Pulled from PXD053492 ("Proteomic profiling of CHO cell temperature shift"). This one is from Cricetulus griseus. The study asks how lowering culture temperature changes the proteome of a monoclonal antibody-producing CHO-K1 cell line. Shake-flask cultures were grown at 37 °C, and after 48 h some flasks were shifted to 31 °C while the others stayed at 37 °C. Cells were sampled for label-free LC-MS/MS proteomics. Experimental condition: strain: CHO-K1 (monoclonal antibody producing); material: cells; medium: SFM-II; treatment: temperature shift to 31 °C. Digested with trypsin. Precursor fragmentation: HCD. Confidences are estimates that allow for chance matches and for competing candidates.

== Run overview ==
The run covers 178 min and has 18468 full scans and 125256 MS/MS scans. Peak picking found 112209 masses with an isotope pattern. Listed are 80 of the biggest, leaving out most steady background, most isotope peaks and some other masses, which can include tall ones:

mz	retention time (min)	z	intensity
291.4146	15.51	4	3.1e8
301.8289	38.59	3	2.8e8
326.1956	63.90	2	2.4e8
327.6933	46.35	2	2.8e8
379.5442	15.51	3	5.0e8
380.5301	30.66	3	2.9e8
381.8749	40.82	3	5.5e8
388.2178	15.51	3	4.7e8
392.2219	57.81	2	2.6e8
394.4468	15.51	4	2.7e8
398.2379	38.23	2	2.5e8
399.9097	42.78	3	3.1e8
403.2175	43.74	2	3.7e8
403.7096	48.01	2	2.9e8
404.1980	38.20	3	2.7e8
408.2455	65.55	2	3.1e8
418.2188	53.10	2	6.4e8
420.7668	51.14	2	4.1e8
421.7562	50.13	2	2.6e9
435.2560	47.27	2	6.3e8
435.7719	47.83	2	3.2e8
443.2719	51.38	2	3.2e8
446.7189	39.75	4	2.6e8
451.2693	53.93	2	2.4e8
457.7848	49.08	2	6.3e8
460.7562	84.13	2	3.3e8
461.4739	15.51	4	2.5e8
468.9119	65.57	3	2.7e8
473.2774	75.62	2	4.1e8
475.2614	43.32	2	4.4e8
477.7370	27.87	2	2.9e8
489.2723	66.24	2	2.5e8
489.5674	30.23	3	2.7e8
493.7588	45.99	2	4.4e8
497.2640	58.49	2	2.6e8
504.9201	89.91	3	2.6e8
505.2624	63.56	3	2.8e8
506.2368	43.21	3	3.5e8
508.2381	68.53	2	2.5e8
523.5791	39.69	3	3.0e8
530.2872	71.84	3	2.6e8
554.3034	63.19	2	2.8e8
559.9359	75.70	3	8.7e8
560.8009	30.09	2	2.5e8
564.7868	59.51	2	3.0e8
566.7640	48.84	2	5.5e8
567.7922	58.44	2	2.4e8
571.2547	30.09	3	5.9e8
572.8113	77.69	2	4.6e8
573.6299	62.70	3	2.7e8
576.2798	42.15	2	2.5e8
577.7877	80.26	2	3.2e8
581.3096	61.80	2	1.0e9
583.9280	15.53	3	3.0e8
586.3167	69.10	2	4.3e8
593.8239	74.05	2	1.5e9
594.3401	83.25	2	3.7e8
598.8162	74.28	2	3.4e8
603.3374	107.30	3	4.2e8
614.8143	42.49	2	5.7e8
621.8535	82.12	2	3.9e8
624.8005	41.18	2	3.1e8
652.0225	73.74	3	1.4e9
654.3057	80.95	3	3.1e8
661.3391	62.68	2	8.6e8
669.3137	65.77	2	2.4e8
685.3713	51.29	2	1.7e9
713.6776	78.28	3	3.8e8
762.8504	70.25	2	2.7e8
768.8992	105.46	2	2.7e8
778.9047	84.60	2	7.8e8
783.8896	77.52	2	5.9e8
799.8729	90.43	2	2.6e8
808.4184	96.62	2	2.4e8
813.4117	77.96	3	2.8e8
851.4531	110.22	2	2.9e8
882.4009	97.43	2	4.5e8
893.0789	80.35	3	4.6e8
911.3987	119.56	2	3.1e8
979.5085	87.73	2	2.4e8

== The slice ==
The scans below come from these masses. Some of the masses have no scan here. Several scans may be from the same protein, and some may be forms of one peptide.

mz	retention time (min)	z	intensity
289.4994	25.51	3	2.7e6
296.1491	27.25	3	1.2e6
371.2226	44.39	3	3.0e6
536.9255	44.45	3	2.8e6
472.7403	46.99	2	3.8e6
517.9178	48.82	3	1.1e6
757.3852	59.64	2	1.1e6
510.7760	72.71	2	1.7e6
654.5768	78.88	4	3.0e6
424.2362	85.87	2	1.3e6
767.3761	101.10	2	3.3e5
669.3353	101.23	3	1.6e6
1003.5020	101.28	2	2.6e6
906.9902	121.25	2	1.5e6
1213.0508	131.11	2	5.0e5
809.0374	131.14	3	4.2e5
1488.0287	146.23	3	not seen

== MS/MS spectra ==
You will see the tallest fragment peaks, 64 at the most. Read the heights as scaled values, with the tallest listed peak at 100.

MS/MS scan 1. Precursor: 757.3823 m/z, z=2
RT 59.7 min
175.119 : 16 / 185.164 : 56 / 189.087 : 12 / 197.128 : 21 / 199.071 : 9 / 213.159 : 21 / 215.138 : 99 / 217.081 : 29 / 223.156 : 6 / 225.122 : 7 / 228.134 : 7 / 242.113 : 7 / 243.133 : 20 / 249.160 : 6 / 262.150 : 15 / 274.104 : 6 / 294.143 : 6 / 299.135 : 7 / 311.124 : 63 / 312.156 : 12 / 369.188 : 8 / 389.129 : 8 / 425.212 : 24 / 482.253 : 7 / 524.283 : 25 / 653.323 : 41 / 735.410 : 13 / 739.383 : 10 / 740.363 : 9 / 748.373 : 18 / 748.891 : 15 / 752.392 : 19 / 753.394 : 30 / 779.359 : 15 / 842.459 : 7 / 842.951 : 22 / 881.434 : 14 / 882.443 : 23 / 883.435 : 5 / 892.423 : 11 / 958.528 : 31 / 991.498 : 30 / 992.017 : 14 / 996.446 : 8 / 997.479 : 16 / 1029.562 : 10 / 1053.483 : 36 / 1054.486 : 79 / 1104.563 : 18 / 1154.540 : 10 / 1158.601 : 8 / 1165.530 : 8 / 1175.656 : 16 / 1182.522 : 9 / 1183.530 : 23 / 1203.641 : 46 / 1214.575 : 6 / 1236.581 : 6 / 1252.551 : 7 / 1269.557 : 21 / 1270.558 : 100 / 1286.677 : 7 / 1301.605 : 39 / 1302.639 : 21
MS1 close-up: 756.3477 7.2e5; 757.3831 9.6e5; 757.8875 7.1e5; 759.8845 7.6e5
Rank 1: LVSGIQHPGSAGVYE, 75%
Source protein: Lectin, mannose-binding, 1 (Lman1, A0A8C2LZ98), if the peptide is right
Matched peaks: 185.16 is a(2); 213.16 is b(2); 228.13 is int(AGV); 242.11 is int(PGS); 311.12 is y(2); 524.28 is b(11) 2+; 735.41 is b(7); 748.37 is precursor-H2O 2+; 779.36 is y(8); 1104.56 is b(12); 1175.66 is a(13); 1203.64 is b(13); 1214.58 is y(12); 1301.61 is y(13)

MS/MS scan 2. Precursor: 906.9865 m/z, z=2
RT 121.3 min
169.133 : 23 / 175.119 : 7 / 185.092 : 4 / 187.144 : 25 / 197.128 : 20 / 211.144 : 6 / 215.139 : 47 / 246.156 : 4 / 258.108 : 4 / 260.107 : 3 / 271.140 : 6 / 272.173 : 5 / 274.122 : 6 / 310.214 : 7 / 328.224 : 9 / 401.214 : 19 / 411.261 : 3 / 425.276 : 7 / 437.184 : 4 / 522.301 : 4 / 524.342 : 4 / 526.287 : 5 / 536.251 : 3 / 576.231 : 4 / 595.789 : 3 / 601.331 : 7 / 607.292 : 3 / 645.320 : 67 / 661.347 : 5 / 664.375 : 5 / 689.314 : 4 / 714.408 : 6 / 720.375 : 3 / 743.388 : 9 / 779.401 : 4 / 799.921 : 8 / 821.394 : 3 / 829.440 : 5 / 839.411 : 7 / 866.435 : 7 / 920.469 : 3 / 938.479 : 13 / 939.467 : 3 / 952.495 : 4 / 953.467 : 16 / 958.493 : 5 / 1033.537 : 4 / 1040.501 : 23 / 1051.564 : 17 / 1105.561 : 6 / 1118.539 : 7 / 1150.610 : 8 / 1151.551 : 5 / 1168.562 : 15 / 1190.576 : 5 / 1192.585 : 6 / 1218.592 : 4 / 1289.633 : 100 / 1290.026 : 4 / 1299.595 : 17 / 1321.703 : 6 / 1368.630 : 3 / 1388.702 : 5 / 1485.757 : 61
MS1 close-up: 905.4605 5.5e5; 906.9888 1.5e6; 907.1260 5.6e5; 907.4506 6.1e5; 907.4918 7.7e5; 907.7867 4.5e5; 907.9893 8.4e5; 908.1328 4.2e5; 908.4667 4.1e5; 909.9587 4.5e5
Rank 1: TLLPVPSFEDISIPER, 99%
Source protein: Large ribosomal subunit protein uL16m (Mrpl16, A0A8C2LCG2)
Matched peaks: 175.12 is y(1); 185.09 is int(PS); 187.14 is a(2); 197.13 is b(2)-H2O; 211.14 is int(LP); 215.14 is b(2); 310.21 is b(3)-H2O; 328.22 is b(3); 401.21 is y(3); 411.26 is int(ISIP); 425.28 is b(4); 524.34 is b(5); 576.23 is int(PSFED); 601.33 is y(5); 645.32 is y(11) 2+; 689.31 is int(PSFEDI); 714.41 is y(6); 743.39 is y(13) 2+; 799.92 is y(14) 2+; 829.44 is y(7); 958.49 is y(8); 1105.56 is y(9); 1192.59 is y(10); 1289.63 is y(11); 1388.70 is y(12); 1485.76 is y(13)
Another precursor seems to contribute: VPPETIDSVIVGNVMQSSSDAAYLAR [z=3] - 246.16 is y(2); 522.30 is y(4); 664.38 is y(6); 779.40 is y(7); 839.41 is b(8); 866.44 is y(8); 938.48 is b(9); 953.47 is y(9); 1040.50 is y(10); 1051.56 is b(10); 1168.56 is y(11); 1299.60 is y(12); 1321.70 is b(13)

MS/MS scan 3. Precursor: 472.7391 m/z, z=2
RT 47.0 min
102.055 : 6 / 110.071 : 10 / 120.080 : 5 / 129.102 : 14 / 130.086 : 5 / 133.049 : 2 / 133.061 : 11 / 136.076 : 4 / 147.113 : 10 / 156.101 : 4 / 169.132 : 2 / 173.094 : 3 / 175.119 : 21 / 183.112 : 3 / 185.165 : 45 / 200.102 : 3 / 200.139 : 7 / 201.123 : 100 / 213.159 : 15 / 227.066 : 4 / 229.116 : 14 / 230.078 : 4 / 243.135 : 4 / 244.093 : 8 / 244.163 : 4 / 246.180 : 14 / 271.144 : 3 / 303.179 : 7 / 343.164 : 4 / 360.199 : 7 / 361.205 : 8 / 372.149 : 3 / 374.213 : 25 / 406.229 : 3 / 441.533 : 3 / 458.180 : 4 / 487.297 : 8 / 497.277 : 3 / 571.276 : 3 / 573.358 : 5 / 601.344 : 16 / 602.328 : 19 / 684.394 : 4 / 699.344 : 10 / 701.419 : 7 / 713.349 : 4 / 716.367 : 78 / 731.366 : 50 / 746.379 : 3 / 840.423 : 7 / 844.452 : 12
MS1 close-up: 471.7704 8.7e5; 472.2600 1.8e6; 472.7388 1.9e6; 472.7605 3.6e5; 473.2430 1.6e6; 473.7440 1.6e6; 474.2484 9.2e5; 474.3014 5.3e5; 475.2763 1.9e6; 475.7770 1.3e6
Rank 1: DIDNLAQR, 99%
Source protein: Lectin, mannose-binding, 1 (Lman1, A0A8C2LZ98)
Matched peaks: 175.12 is y(1); 200.10 is int(AQ); 201.12 is a(2); 229.12 is b(2); 230.08 is int(DN); 303.18 is y(2); 374.21 is y(3); 406.23 is y(7)-H2O 2+; 458.18 is b(4); 487.30 is y(4); 571.28 is b(5); 601.34 is y(5); 699.34 is y(6)-NH3; 716.37 is y(6)
Another precursor seems to contribute: VLEELGQR [z=2] - 213.16 is b(2); 360.20 is y(3); 602.33 is y(5); 731.37 is y(6); 844.45 is y(7)

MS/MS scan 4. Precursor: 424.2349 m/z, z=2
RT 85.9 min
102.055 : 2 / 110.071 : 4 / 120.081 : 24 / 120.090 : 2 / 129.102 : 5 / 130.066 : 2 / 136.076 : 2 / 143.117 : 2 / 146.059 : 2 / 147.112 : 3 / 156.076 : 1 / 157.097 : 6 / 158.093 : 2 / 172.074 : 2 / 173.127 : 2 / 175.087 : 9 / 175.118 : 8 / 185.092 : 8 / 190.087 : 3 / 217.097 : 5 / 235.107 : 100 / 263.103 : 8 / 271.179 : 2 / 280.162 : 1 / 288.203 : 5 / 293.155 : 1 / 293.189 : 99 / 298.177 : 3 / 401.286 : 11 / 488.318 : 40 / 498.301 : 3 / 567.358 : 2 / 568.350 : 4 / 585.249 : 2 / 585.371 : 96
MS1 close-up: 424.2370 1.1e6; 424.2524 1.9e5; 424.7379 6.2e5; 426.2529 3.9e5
Rank 1: DFPSILR, 99%
Source protein: Myeloid differentiation primary response protein MyD88 (Myd88, G3HQV3)
Matched peaks: 120.08 is imm(F); 157.10 is int(PS-CO); 158.09 is y(1)-NH3; 175.12 is y(1); 185.09 is int(PS); 235.11 is a(2); 263.10 is b(2); 271.18 is y(2)-NH3; 288.20 is y(2); 293.19 is y(5) 2+; 298.18 is int(PSI); 401.29 is y(3); 488.32 is y(4); 567.36 is y(5)-H2O; 568.35 is y(5)-NH3; 585.37 is y(5)

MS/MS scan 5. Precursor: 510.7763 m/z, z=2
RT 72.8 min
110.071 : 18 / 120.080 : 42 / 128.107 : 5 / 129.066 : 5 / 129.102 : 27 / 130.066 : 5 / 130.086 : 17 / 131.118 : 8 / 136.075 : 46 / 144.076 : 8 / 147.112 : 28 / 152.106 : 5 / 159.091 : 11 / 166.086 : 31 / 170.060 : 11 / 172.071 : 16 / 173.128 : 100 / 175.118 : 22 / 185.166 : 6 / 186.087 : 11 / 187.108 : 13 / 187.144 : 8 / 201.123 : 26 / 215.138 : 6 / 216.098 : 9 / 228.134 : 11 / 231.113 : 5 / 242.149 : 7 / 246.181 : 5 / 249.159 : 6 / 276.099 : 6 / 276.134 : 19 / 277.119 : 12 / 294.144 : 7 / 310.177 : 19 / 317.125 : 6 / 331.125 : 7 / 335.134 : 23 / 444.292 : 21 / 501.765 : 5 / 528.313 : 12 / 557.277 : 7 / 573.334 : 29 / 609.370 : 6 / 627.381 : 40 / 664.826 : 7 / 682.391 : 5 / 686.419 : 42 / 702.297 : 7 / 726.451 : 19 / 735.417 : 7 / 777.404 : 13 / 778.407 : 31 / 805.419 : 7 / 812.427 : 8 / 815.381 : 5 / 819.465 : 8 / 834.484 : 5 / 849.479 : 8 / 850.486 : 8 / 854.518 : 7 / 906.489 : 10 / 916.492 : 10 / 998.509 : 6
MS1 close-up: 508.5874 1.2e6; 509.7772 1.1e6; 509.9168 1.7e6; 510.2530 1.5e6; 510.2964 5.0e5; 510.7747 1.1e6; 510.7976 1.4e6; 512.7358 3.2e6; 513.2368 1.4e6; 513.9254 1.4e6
Rank 1: NGYLEGLVR, 99%
Source protein: V-type proton ATPase subunit (Atp6v0d1, G3HZM3)
Matched peaks: 136.08 is imm(Y); 144.08 is a(2); 172.07 is b(2); 175.12 is y(1); 317.13 is b(3)-H2O; 335.13 is b(3); 444.29 is y(4); 501.77 is precursor-H2O 2+; 573.33 is y(5); 686.42 is y(6); 849.48 is y(7); 850.49 is y(7) isotope

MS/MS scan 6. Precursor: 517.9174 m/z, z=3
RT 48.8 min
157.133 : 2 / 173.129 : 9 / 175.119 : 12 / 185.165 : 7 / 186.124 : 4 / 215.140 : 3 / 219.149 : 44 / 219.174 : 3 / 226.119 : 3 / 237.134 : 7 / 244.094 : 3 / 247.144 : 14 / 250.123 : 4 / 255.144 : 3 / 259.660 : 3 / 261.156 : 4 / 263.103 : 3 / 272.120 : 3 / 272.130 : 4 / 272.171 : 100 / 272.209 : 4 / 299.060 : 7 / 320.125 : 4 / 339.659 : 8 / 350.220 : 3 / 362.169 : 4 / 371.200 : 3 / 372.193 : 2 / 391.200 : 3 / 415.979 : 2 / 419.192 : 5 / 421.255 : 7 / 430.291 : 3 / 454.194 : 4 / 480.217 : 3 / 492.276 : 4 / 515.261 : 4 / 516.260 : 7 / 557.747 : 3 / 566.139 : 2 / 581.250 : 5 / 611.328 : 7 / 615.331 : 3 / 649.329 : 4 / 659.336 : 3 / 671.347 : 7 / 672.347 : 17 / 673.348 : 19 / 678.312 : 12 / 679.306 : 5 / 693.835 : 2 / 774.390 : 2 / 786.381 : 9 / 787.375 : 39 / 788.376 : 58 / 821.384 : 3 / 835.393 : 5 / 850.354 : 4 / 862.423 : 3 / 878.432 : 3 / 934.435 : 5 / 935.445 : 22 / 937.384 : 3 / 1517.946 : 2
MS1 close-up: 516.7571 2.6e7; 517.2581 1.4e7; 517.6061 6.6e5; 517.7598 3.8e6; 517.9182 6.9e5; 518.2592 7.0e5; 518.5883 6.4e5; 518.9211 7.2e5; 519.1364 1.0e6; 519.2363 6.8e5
Rank 1: VHLAPPSGDPTTECK, 90%
Source protein: 14 kDa phosphohistidine phosphatase (Phpt1, G3IHB0)
Matched peaks: 237.13 is b(2); 250.12 is y(2); 259.66 is b(5) 2+; 339.66 is y(6) 2+; 350.22 is b(3); 371.20 is b(8)-H2O 2+; 421.26 is b(4); 480.22 is y(4); 557.75 is y(11)-NH3 2+; 581.25 is y(5); 678.31 is y(6); 850.35 is y(8); 937.38 is y(9)

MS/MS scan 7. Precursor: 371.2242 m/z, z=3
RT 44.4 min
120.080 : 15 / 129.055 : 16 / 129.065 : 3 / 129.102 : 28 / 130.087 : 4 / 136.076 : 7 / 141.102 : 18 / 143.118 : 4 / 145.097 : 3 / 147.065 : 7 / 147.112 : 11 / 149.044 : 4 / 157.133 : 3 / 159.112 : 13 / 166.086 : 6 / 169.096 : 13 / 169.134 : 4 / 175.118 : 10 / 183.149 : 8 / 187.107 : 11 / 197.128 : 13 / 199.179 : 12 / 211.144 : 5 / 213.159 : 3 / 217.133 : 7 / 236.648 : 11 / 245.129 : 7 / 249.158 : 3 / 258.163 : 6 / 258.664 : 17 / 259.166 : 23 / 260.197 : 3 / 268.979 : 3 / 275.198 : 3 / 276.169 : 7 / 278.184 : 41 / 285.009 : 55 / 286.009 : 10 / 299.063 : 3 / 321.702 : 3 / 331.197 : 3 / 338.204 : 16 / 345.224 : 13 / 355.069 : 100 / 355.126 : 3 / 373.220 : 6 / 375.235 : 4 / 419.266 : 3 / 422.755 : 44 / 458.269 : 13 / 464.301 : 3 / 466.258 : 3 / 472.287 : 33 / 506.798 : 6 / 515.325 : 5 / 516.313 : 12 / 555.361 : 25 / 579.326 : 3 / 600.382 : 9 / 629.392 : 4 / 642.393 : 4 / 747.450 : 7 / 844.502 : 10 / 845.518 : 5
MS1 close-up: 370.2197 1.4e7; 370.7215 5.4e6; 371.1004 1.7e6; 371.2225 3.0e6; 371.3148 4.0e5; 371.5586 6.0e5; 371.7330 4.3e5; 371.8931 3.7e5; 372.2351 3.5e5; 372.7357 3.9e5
Rank 1: VPAPFKPVTR, 99%
Source protein: Large ribosomal subunit protein uL16m (Mrpl16, A0A8C2LCG2)
Matched peaks: 120.08 is imm(F); 169.13 is a(2); 175.12 is y(1); 197.13 is b(2); 236.65 is y(4) 2+; 276.17 is y(2); 338.20 is y(9) 3+; 373.22 is int(PFK); 375.24 is y(3); 422.76 is y(7) 2+; 458.27 is y(8) 2+; 472.29 is y(4); 506.80 is y(9) 2+; 600.38 is y(5); 747.45 is y(6); 844.50 is y(7)

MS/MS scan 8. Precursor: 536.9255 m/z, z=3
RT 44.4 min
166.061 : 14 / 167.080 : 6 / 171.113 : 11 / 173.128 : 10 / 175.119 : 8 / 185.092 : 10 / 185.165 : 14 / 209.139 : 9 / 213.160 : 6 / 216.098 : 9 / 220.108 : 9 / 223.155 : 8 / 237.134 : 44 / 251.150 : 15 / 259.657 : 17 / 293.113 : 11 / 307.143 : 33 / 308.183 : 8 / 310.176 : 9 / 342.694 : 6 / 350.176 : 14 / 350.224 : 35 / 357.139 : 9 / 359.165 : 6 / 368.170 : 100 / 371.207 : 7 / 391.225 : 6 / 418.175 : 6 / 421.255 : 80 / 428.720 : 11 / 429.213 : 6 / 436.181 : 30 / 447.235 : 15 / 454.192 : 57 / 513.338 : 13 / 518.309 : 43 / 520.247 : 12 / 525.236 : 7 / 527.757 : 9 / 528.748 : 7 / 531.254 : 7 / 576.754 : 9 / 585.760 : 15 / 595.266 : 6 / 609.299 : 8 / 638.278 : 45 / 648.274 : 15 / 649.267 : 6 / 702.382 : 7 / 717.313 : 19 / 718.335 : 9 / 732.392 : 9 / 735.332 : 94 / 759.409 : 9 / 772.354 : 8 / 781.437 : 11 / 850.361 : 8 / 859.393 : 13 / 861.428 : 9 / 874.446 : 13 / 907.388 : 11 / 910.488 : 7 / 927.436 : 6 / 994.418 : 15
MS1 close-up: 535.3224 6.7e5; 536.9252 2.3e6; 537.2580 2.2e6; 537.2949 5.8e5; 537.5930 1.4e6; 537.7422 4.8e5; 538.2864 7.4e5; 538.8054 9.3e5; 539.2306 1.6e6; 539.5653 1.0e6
Compared with scan 6, the neutral mass is about 57.02 Da heavier. Recurring here: scan 6's b(2), b(3), b(4) and b(5) 2+. Moved by the same mass, divided by the ion's charge: scan 6's y(2) to 307.14, y(5) to 638.28, y(6) to 735.33, y(6) 2+ to 368.17, y(8) to 907.39.
Rank 1: VHLAPPSGDPTTEC[+57.0215]K, 99%
Source protein: 14 kDa phosphohistidine phosphatase (Phpt1, G3IHB0)
Matched peaks: 167.08 is int(PS-H2O); 185.09 is int(PS); 209.14 is a(2); 223.16 is int(HL-CO); 237.13 is b(2); 251.15 is int(HL); 259.66 is b(5) 2+; 307.14 is y(2); 308.18 is b(6) 2+; 342.69 is b(7)-H2O 2+; 350.22 is b(3); 357.14 is int(PSGD); 359.17 is y(6)-H2O 2+; 368.17 is y(6) 2+; 371.21 is b(8)-H2O 2+; 418.18 is y(3)-H2O; 421.26 is b(4); 428.72 is b(9)-H2O 2+; 436.18 is y(3); 454.19 is y(8) 2+; 518.31 is b(5); 531.25 is precursor-NH3 3+; 585.76 is y(11)-H2O 2+; 638.28 is y(5); 702.38 is b(7); 717.31 is y(6)-H2O; 735.33 is y(6); 759.41 is b(8); 850.36 is y(7); 874.45 is b(9); 907.39 is y(8); 994.42 is y(9)

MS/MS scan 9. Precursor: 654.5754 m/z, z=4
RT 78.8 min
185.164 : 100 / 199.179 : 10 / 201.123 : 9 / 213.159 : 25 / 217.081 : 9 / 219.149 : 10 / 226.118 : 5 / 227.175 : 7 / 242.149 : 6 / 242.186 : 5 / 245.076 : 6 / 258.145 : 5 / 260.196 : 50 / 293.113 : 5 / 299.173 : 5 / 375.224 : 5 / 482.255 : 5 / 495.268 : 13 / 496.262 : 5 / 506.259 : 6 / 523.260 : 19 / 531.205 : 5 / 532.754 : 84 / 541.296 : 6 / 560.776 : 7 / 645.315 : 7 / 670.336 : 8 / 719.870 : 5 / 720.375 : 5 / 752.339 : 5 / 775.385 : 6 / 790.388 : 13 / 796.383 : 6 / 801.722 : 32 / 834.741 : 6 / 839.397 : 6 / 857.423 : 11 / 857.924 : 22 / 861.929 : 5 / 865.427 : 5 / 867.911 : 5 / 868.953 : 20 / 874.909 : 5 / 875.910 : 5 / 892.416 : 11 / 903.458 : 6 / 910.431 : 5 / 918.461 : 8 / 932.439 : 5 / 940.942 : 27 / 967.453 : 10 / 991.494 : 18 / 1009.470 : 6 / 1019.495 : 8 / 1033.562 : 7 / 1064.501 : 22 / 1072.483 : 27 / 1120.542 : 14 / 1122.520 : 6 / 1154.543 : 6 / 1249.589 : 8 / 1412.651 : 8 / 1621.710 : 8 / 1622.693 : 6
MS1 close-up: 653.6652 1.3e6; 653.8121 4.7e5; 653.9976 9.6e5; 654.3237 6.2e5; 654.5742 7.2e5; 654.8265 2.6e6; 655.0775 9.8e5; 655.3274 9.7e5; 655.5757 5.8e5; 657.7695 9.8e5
Rank 1: LVSGIQHPGSAGVYETTQHFMDIK, 99%
Source protein: Lectin, mannose-binding, 1 (Lman1, A0A8C2LZ98)
Matched peaks: 185.16 is a(2); 213.16 is b(2); 242.15 is int(IQ); 242.19 is y(2)-H2O; 258.15 is int(SGI); 260.20 is y(2); 293.11 is int(YE); 299.17 is int(GIQ); 375.22 is y(3); 506.26 is y(4); 531.21 is int(HFMD); 560.78 is y(9) 2+; 790.39 is y(6); 801.72 is y(22) 3+; 834.74 is y(23) 3+; 892.42 is y(16) 2+; 918.46 is y(7); 932.44 is y(17)-NH3 2+; 940.94 is y(17) 2+; 1009.47 is y(18) 2+; 1019.50 is y(8); 1064.50 is y(19)-H2O 2+; 1120.54 is y(9); 1249.59 is y(10); 1412.65 is y(11)

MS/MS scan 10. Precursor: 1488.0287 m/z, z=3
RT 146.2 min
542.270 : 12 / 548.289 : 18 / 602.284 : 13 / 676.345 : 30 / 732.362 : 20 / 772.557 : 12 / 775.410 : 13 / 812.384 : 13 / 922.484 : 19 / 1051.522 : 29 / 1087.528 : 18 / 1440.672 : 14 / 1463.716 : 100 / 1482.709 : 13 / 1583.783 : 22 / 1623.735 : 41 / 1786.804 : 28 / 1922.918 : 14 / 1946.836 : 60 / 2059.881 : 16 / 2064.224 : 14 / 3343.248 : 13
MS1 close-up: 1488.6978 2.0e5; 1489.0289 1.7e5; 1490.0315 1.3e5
Rank 1: ELEGITTLDDPLGQTPEIFDAFIC[+57.0215]YC[+57.0215]PSDIEFVQEMIR, 90%
Source protein: Myeloid differentiation primary response protein MyD88 (Myd88, G3HQV3)
Matched peaks: 548.29 is y(4); 602.28 is int(PEIFD); 676.35 is y(5); 732.36 is y(12) 2+; 775.41 is y(6); 812.38 is y(13) 2+; 922.48 is y(7); 1051.52 is y(8); 1087.53 is b(10); 1463.72 is y(12); 1482.71 is b(14); 1583.78 is b(15); 1623.74 is y(13); 1786.80 is y(14); 1946.84 is y(15)

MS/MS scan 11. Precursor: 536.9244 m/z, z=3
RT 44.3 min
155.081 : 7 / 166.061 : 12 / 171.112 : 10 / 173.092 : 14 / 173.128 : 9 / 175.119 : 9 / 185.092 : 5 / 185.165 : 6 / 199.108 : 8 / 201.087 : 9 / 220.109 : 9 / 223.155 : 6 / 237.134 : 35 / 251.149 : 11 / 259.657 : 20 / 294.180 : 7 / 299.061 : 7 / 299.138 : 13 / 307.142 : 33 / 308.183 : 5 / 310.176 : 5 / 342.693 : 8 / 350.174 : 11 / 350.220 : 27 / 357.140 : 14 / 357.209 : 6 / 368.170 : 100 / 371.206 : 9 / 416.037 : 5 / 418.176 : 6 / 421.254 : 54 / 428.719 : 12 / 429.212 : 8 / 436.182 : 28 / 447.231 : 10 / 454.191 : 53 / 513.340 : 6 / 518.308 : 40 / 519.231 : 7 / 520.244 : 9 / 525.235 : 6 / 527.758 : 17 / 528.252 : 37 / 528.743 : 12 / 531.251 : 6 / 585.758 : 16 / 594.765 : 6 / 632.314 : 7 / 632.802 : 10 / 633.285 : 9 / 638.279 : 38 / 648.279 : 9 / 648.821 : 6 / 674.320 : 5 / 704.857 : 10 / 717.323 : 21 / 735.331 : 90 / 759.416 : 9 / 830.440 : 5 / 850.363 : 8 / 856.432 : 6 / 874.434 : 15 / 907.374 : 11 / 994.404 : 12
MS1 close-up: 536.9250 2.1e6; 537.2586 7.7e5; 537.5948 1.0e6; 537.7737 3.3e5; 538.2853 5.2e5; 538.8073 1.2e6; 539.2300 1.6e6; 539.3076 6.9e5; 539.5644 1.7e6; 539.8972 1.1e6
Same precursor as scan 8 and at about the same time. Recurring here: that scan's y(3), y(5), y(6), y(6) 2+, y(7), y(8), y(8) 2+ and y(9).
Rank 1: VHLAPPSGDPTTEC[+57.0215]K, 99%
Source protein: 14 kDa phosphohistidine phosphatase (Phpt1, G3IHB0)
Matched peaks: 171.11 is int(PT-CO); 185.09 is int(PS); 199.11 is int(PT); 223.16 is int(HL-CO); 237.13 is b(2); 251.15 is int(HL); 259.66 is b(5) 2+; 307.14 is y(2); 308.18 is b(6) 2+; 342.69 is b(7)-H2O 2+; 350.22 is b(3); 357.14 is int(PSGD); 368.17 is y(6) 2+; 371.21 is b(8)-H2O 2+; 418.18 is y(3)-H2O; 421.25 is b(4); 428.72 is b(9)-H2O 2+; 436.18 is y(3); 454.19 is y(8) 2+; 518.31 is b(5); 519.23 is y(4)-H2O; 531.25 is precursor-NH3 3+; 585.76 is y(11)-H2O 2+; 594.77 is y(11) 2+; 638.28 is y(5); 717.32 is y(6)-H2O; 735.33 is y(6); 759.42 is b(8); 850.36 is y(7); 856.43 is b(9)-H2O; 874.43 is b(9); 907.37 is y(8); 994.40 is y(9)

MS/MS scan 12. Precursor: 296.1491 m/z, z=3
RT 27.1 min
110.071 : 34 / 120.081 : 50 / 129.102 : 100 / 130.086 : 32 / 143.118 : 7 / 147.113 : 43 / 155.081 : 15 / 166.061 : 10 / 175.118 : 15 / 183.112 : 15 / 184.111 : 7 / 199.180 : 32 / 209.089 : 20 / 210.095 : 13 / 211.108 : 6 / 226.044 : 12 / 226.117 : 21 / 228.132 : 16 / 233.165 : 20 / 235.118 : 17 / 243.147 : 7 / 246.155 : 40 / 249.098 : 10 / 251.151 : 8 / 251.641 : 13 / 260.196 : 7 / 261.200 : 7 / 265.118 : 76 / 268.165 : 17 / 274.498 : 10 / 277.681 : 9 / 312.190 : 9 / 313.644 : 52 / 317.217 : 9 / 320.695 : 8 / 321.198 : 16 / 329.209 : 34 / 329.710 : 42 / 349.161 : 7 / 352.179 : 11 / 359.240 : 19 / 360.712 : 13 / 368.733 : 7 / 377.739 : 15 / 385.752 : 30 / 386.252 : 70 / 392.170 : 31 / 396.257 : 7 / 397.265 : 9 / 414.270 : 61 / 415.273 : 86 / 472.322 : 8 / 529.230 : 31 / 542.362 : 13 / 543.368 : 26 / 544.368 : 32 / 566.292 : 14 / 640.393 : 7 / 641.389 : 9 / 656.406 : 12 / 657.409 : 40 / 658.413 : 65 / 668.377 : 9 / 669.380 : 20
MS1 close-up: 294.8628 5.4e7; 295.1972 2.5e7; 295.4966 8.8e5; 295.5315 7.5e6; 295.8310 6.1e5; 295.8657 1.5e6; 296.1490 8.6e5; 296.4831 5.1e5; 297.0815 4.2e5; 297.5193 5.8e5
Rank 1: LFPHC[+57.0215]GR, 98%
Source protein: V-type proton ATPase subunit (Atp6v0d1, G3HZM3)
Matched peaks: 110.07 is imm(H); 120.08 is imm(F); 175.12 is y(1); 233.17 is a(2); 243.15 is b(2)-H2O; 265.12 is y(4) 2+; 313.64 is y(5) 2+; 392.17 is y(3); 529.23 is y(4)
Another precursor seems to contribute: ILNKPGLK [z=3] - 147.11 is y(1); 260.20 is y(2); 317.22 is y(3); 414.27 is y(4); 542.36 is y(5); 656.41 is y(6)

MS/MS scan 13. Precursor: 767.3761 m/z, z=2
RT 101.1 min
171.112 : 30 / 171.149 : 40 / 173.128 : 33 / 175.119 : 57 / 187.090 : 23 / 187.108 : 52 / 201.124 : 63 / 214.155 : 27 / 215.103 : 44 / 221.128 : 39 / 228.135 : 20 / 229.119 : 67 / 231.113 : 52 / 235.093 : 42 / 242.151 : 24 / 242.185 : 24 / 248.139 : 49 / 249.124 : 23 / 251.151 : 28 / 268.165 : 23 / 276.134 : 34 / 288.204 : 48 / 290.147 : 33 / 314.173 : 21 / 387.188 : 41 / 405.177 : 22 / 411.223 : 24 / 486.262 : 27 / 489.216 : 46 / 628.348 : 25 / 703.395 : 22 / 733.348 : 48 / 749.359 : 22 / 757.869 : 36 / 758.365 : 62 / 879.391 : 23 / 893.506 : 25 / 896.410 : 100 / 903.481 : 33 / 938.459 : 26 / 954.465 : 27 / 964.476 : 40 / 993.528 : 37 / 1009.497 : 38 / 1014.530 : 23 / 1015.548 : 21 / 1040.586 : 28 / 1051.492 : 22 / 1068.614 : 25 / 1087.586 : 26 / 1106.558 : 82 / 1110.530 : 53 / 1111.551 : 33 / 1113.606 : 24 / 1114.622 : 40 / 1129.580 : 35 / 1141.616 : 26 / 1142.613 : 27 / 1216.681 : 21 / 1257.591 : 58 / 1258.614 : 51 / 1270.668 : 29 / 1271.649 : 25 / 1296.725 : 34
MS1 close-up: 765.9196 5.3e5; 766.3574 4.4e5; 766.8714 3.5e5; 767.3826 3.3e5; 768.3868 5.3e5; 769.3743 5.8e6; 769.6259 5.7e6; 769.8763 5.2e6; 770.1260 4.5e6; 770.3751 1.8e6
Rank 1: QFFTLYNTLDDR with an M+1 precursor, 99%
Source protein: Coiled-coil domain-containing protein 93 (Ccdc93, G3H5F2)
Matched peaks: 175.12 is y(1); 248.14 is a(2); 276.13 is b(2); 290.15 is y(2); 405.18 is y(3); 733.35 is y(6); 757.87 is precursor-H2O 2+; 758.37 is precursor-NH3 2+; 879.39 is y(7)-NH3; 896.41 is y(7); 1009.50 is y(8); 1110.53 is y(9); 1111.55 is b(9)-NH3

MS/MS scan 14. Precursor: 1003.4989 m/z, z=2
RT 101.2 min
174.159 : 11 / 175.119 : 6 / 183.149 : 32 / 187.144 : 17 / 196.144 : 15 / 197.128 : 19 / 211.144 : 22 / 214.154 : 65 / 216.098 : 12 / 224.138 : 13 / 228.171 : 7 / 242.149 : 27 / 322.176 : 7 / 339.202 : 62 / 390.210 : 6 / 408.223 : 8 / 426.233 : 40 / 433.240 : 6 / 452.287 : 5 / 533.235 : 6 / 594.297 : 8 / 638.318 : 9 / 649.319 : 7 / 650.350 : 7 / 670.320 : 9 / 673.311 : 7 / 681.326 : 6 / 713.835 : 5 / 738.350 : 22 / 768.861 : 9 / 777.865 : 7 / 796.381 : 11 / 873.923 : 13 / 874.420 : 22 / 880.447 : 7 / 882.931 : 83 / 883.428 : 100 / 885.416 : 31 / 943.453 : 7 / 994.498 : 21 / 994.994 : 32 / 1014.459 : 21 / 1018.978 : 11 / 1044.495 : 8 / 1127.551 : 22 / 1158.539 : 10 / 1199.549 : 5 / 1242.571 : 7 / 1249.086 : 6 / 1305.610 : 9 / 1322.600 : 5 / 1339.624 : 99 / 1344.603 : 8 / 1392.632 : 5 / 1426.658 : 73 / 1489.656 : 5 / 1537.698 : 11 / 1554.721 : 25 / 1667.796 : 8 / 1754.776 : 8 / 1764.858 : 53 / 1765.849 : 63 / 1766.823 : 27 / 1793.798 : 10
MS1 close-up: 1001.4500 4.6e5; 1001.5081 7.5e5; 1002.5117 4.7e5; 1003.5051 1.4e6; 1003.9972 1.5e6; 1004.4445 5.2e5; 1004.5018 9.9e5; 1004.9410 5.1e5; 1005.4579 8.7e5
Rank 1: QIPLQSPDLEFGSGFQSR, 99%
Source protein: ER membrane protein complex subunit 1 (LOC100764102, A0A9J7FF31)
Matched peaks: 175.12 is y(1); 183.15 is int(IP-CO); 211.14 is int(IP); 214.15 is a(2); 216.10 is int(QS); 224.14 is b(2)-H2O; 242.15 is b(2); 322.18 is b(3)-NH3; 339.20 is b(3); 390.21 is y(3); 426.23 is int(PLQS); 452.29 is b(4); 594.30 is y(5); 638.32 is int(PLQSPD); 650.35 is b(6)-NH3; 670.32 is y(12) 2+; 681.33 is y(6); 713.84 is y(13) 2+; 738.35 is y(7); 768.86 is y(14)-H2O 2+; 777.87 is y(14) 2+; 873.92 is y(16)-H2O 2+; 874.42 is y(16)-NH3 2+; 882.93 is y(16) 2+; 883.43 is y(16) 2+ isotope; 885.42 is y(8); 994.50 is precursor-H2O 2+; 994.99 is precursor-NH3 2+; 1014.46 is y(9); 1127.55 is y(10); 1242.57 is y(11); 1322.60 is y(12)-NH3; 1339.62 is y(12); 1426.66 is y(13); 1537.70 is y(14)-NH3; 1554.72 is y(14); 1667.80 is y(15); 1764.86 is y(16); 1765.85 is y(16) isotope

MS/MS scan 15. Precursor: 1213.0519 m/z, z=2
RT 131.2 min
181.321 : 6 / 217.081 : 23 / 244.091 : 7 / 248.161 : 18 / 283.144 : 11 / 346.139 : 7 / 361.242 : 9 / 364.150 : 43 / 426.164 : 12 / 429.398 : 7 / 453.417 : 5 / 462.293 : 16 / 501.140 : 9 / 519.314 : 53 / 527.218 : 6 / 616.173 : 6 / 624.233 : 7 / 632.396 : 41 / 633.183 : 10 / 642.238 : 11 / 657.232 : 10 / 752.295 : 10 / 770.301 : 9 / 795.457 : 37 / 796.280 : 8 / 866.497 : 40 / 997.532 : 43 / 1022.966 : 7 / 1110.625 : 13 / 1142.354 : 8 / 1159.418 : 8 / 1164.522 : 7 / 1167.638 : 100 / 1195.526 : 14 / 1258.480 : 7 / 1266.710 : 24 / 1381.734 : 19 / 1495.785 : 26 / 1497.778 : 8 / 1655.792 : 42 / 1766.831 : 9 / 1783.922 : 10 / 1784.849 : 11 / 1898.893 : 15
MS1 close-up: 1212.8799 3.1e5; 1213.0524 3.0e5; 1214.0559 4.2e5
Rank 1: TDFYDQC[+57.0215]NDVGLMAYLGTITK, 99%
Source protein: COP9 signalosome complex subunit 6 (Cops6, G3I5F0)
Matched peaks: 217.08 is b(2); 244.09 is int(DQ); 248.16 is y(2); 346.14 is b(3)-H2O; 361.24 is y(3); 364.15 is b(3); 426.16 is int(DFY); 462.29 is y(4); 519.31 is y(5); 527.22 is b(4); 624.23 is b(5)-H2O; 632.40 is y(6); 642.24 is b(5); 752.30 is b(6)-H2O; 770.30 is b(6); 795.46 is y(7); 866.50 is y(8); 997.53 is y(9); 1022.97 is y(18)-NH3 2+; 1110.63 is y(10); 1142.35 is b(9)-NH3; 1159.42 is b(9); 1167.64 is y(11); 1258.48 is b(10); 1266.71 is y(12); 1381.73 is y(13); 1495.79 is y(14); 1655.79 is y(15); 1766.83 is y(16)-NH3; 1898.89 is y(17)

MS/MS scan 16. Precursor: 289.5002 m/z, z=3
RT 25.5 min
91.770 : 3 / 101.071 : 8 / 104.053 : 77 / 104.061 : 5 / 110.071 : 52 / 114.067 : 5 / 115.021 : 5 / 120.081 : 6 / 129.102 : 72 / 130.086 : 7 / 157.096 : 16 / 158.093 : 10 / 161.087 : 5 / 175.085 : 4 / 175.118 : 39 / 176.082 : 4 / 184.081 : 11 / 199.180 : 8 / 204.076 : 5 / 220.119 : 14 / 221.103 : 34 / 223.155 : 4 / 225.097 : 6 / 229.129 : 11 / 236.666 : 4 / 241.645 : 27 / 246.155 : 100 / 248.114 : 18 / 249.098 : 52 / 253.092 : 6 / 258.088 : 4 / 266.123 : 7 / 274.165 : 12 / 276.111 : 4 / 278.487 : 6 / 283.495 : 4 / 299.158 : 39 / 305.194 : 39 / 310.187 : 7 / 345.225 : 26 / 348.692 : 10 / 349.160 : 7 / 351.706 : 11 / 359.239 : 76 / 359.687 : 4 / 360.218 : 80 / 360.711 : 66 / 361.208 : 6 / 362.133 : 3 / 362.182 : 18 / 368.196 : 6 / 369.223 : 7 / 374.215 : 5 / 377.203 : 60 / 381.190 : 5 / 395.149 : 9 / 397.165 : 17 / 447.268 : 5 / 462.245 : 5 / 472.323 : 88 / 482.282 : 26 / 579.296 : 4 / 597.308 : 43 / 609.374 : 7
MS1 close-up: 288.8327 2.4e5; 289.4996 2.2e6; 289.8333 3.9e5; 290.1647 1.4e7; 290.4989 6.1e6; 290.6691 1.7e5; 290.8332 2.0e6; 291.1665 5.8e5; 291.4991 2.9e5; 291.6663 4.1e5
Rank 1: IGVDHVAR, 99%
Source protein: COP9 signalosome complex subunit 6 (Cops6, G3I5F0)
Matched peaks: 110.07 is imm(H); 158.09 is y(1)-NH3; 175.12 is y(1); 229.13 is y(2)-NH3; 241.65 is y(4) 2+; 246.16 is y(2); 283.50 is precursor-H2O 3+; 299.16 is y(5) 2+; 345.23 is y(3); 348.69 is y(6) 2+; 368.20 is y(7)-H2O 2+; 377.20 is y(7) 2+; 482.28 is y(4); 579.30 is y(5)-H2O; 597.31 is y(5)

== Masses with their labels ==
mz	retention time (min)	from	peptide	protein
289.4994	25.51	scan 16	IGVDHVAR	Cops6
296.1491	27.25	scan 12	LFPHC[+57.0215]GR	Atp6v0d1
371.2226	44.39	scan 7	VPAPFKPVTR	Mrpl16
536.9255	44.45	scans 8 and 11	VHLAPPSGDPTTEC[+57.0215]K	Phpt1
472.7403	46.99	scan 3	DIDNLAQR	Lman1
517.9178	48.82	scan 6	VHLAPPSGDPTTECK	Phpt1
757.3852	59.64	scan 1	LVSGIQHPGSAGVYE (uncertain)	Lman1, if the peptide is right
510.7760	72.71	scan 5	NGYLEGLVR	Atp6v0d1
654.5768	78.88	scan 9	LVSGIQHPGSAGVYETTQHFMDIK	Lman1
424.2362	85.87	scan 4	DFPSILR	Myd88
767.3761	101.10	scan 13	QFFTLYNTLDDR with an M+1 precursor	Ccdc93
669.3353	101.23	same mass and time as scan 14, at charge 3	QIPLQSPDLEFGSGFQSR	ER membrane protein complex subunit 1 (A0A9J7FF31)
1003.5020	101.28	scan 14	QIPLQSPDLEFGSGFQSR	ER membrane protein complex subunit 1 (A0A9J7FF31)
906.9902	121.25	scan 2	TLLPVPSFEDISIPER	Mrpl16
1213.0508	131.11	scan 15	TDFYDQC[+57.0215]NDVGLMAYLGTITK	Cops6
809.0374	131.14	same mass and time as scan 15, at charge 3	TDFYDQC[+57.0215]NDVGLMAYLGTITK	Cops6
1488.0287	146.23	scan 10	ELEGITTLDDPLGQTPEIFDAFIC[+57.0215]YC[+57.0215]PSDIEFVQEMIR	Myd88

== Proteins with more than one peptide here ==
- Scans 2 and 7: 2 peptides of Large ribosomal subunit protein uL16m (Mrpl16, A0A8C2LCG2). These scans cover residues 32-47 and 124-133 of its 251 residues.
- Scans 3 and 9: 2 peptides of Lectin, mannose-binding, 1 (Lman1, A0A8C2LZ98). These scans cover residues 424-447 and 456-463 of its 517 residues. Scan 1 may belong here too.
- Scans 4 and 10: 2 peptides of Myeloid differentiation primary response protein MyD88 (Myd88, G3HQV3). These scans cover residues 143-180 and 263-269 of its 296 residues.
- Scans 5 and 12: 2 peptides of V-type proton ATPase subunit (Atp6v0d1, G3HZM3). These scans cover residues 13-21 and 240-246 of its 351 residues.
- Scans 15 and 16: 2 peptides of COP9 signalosome complex subunit 6 (Cops6, G3I5F0). These scans cover residues 214-221 and 293-313 of its 343 residues.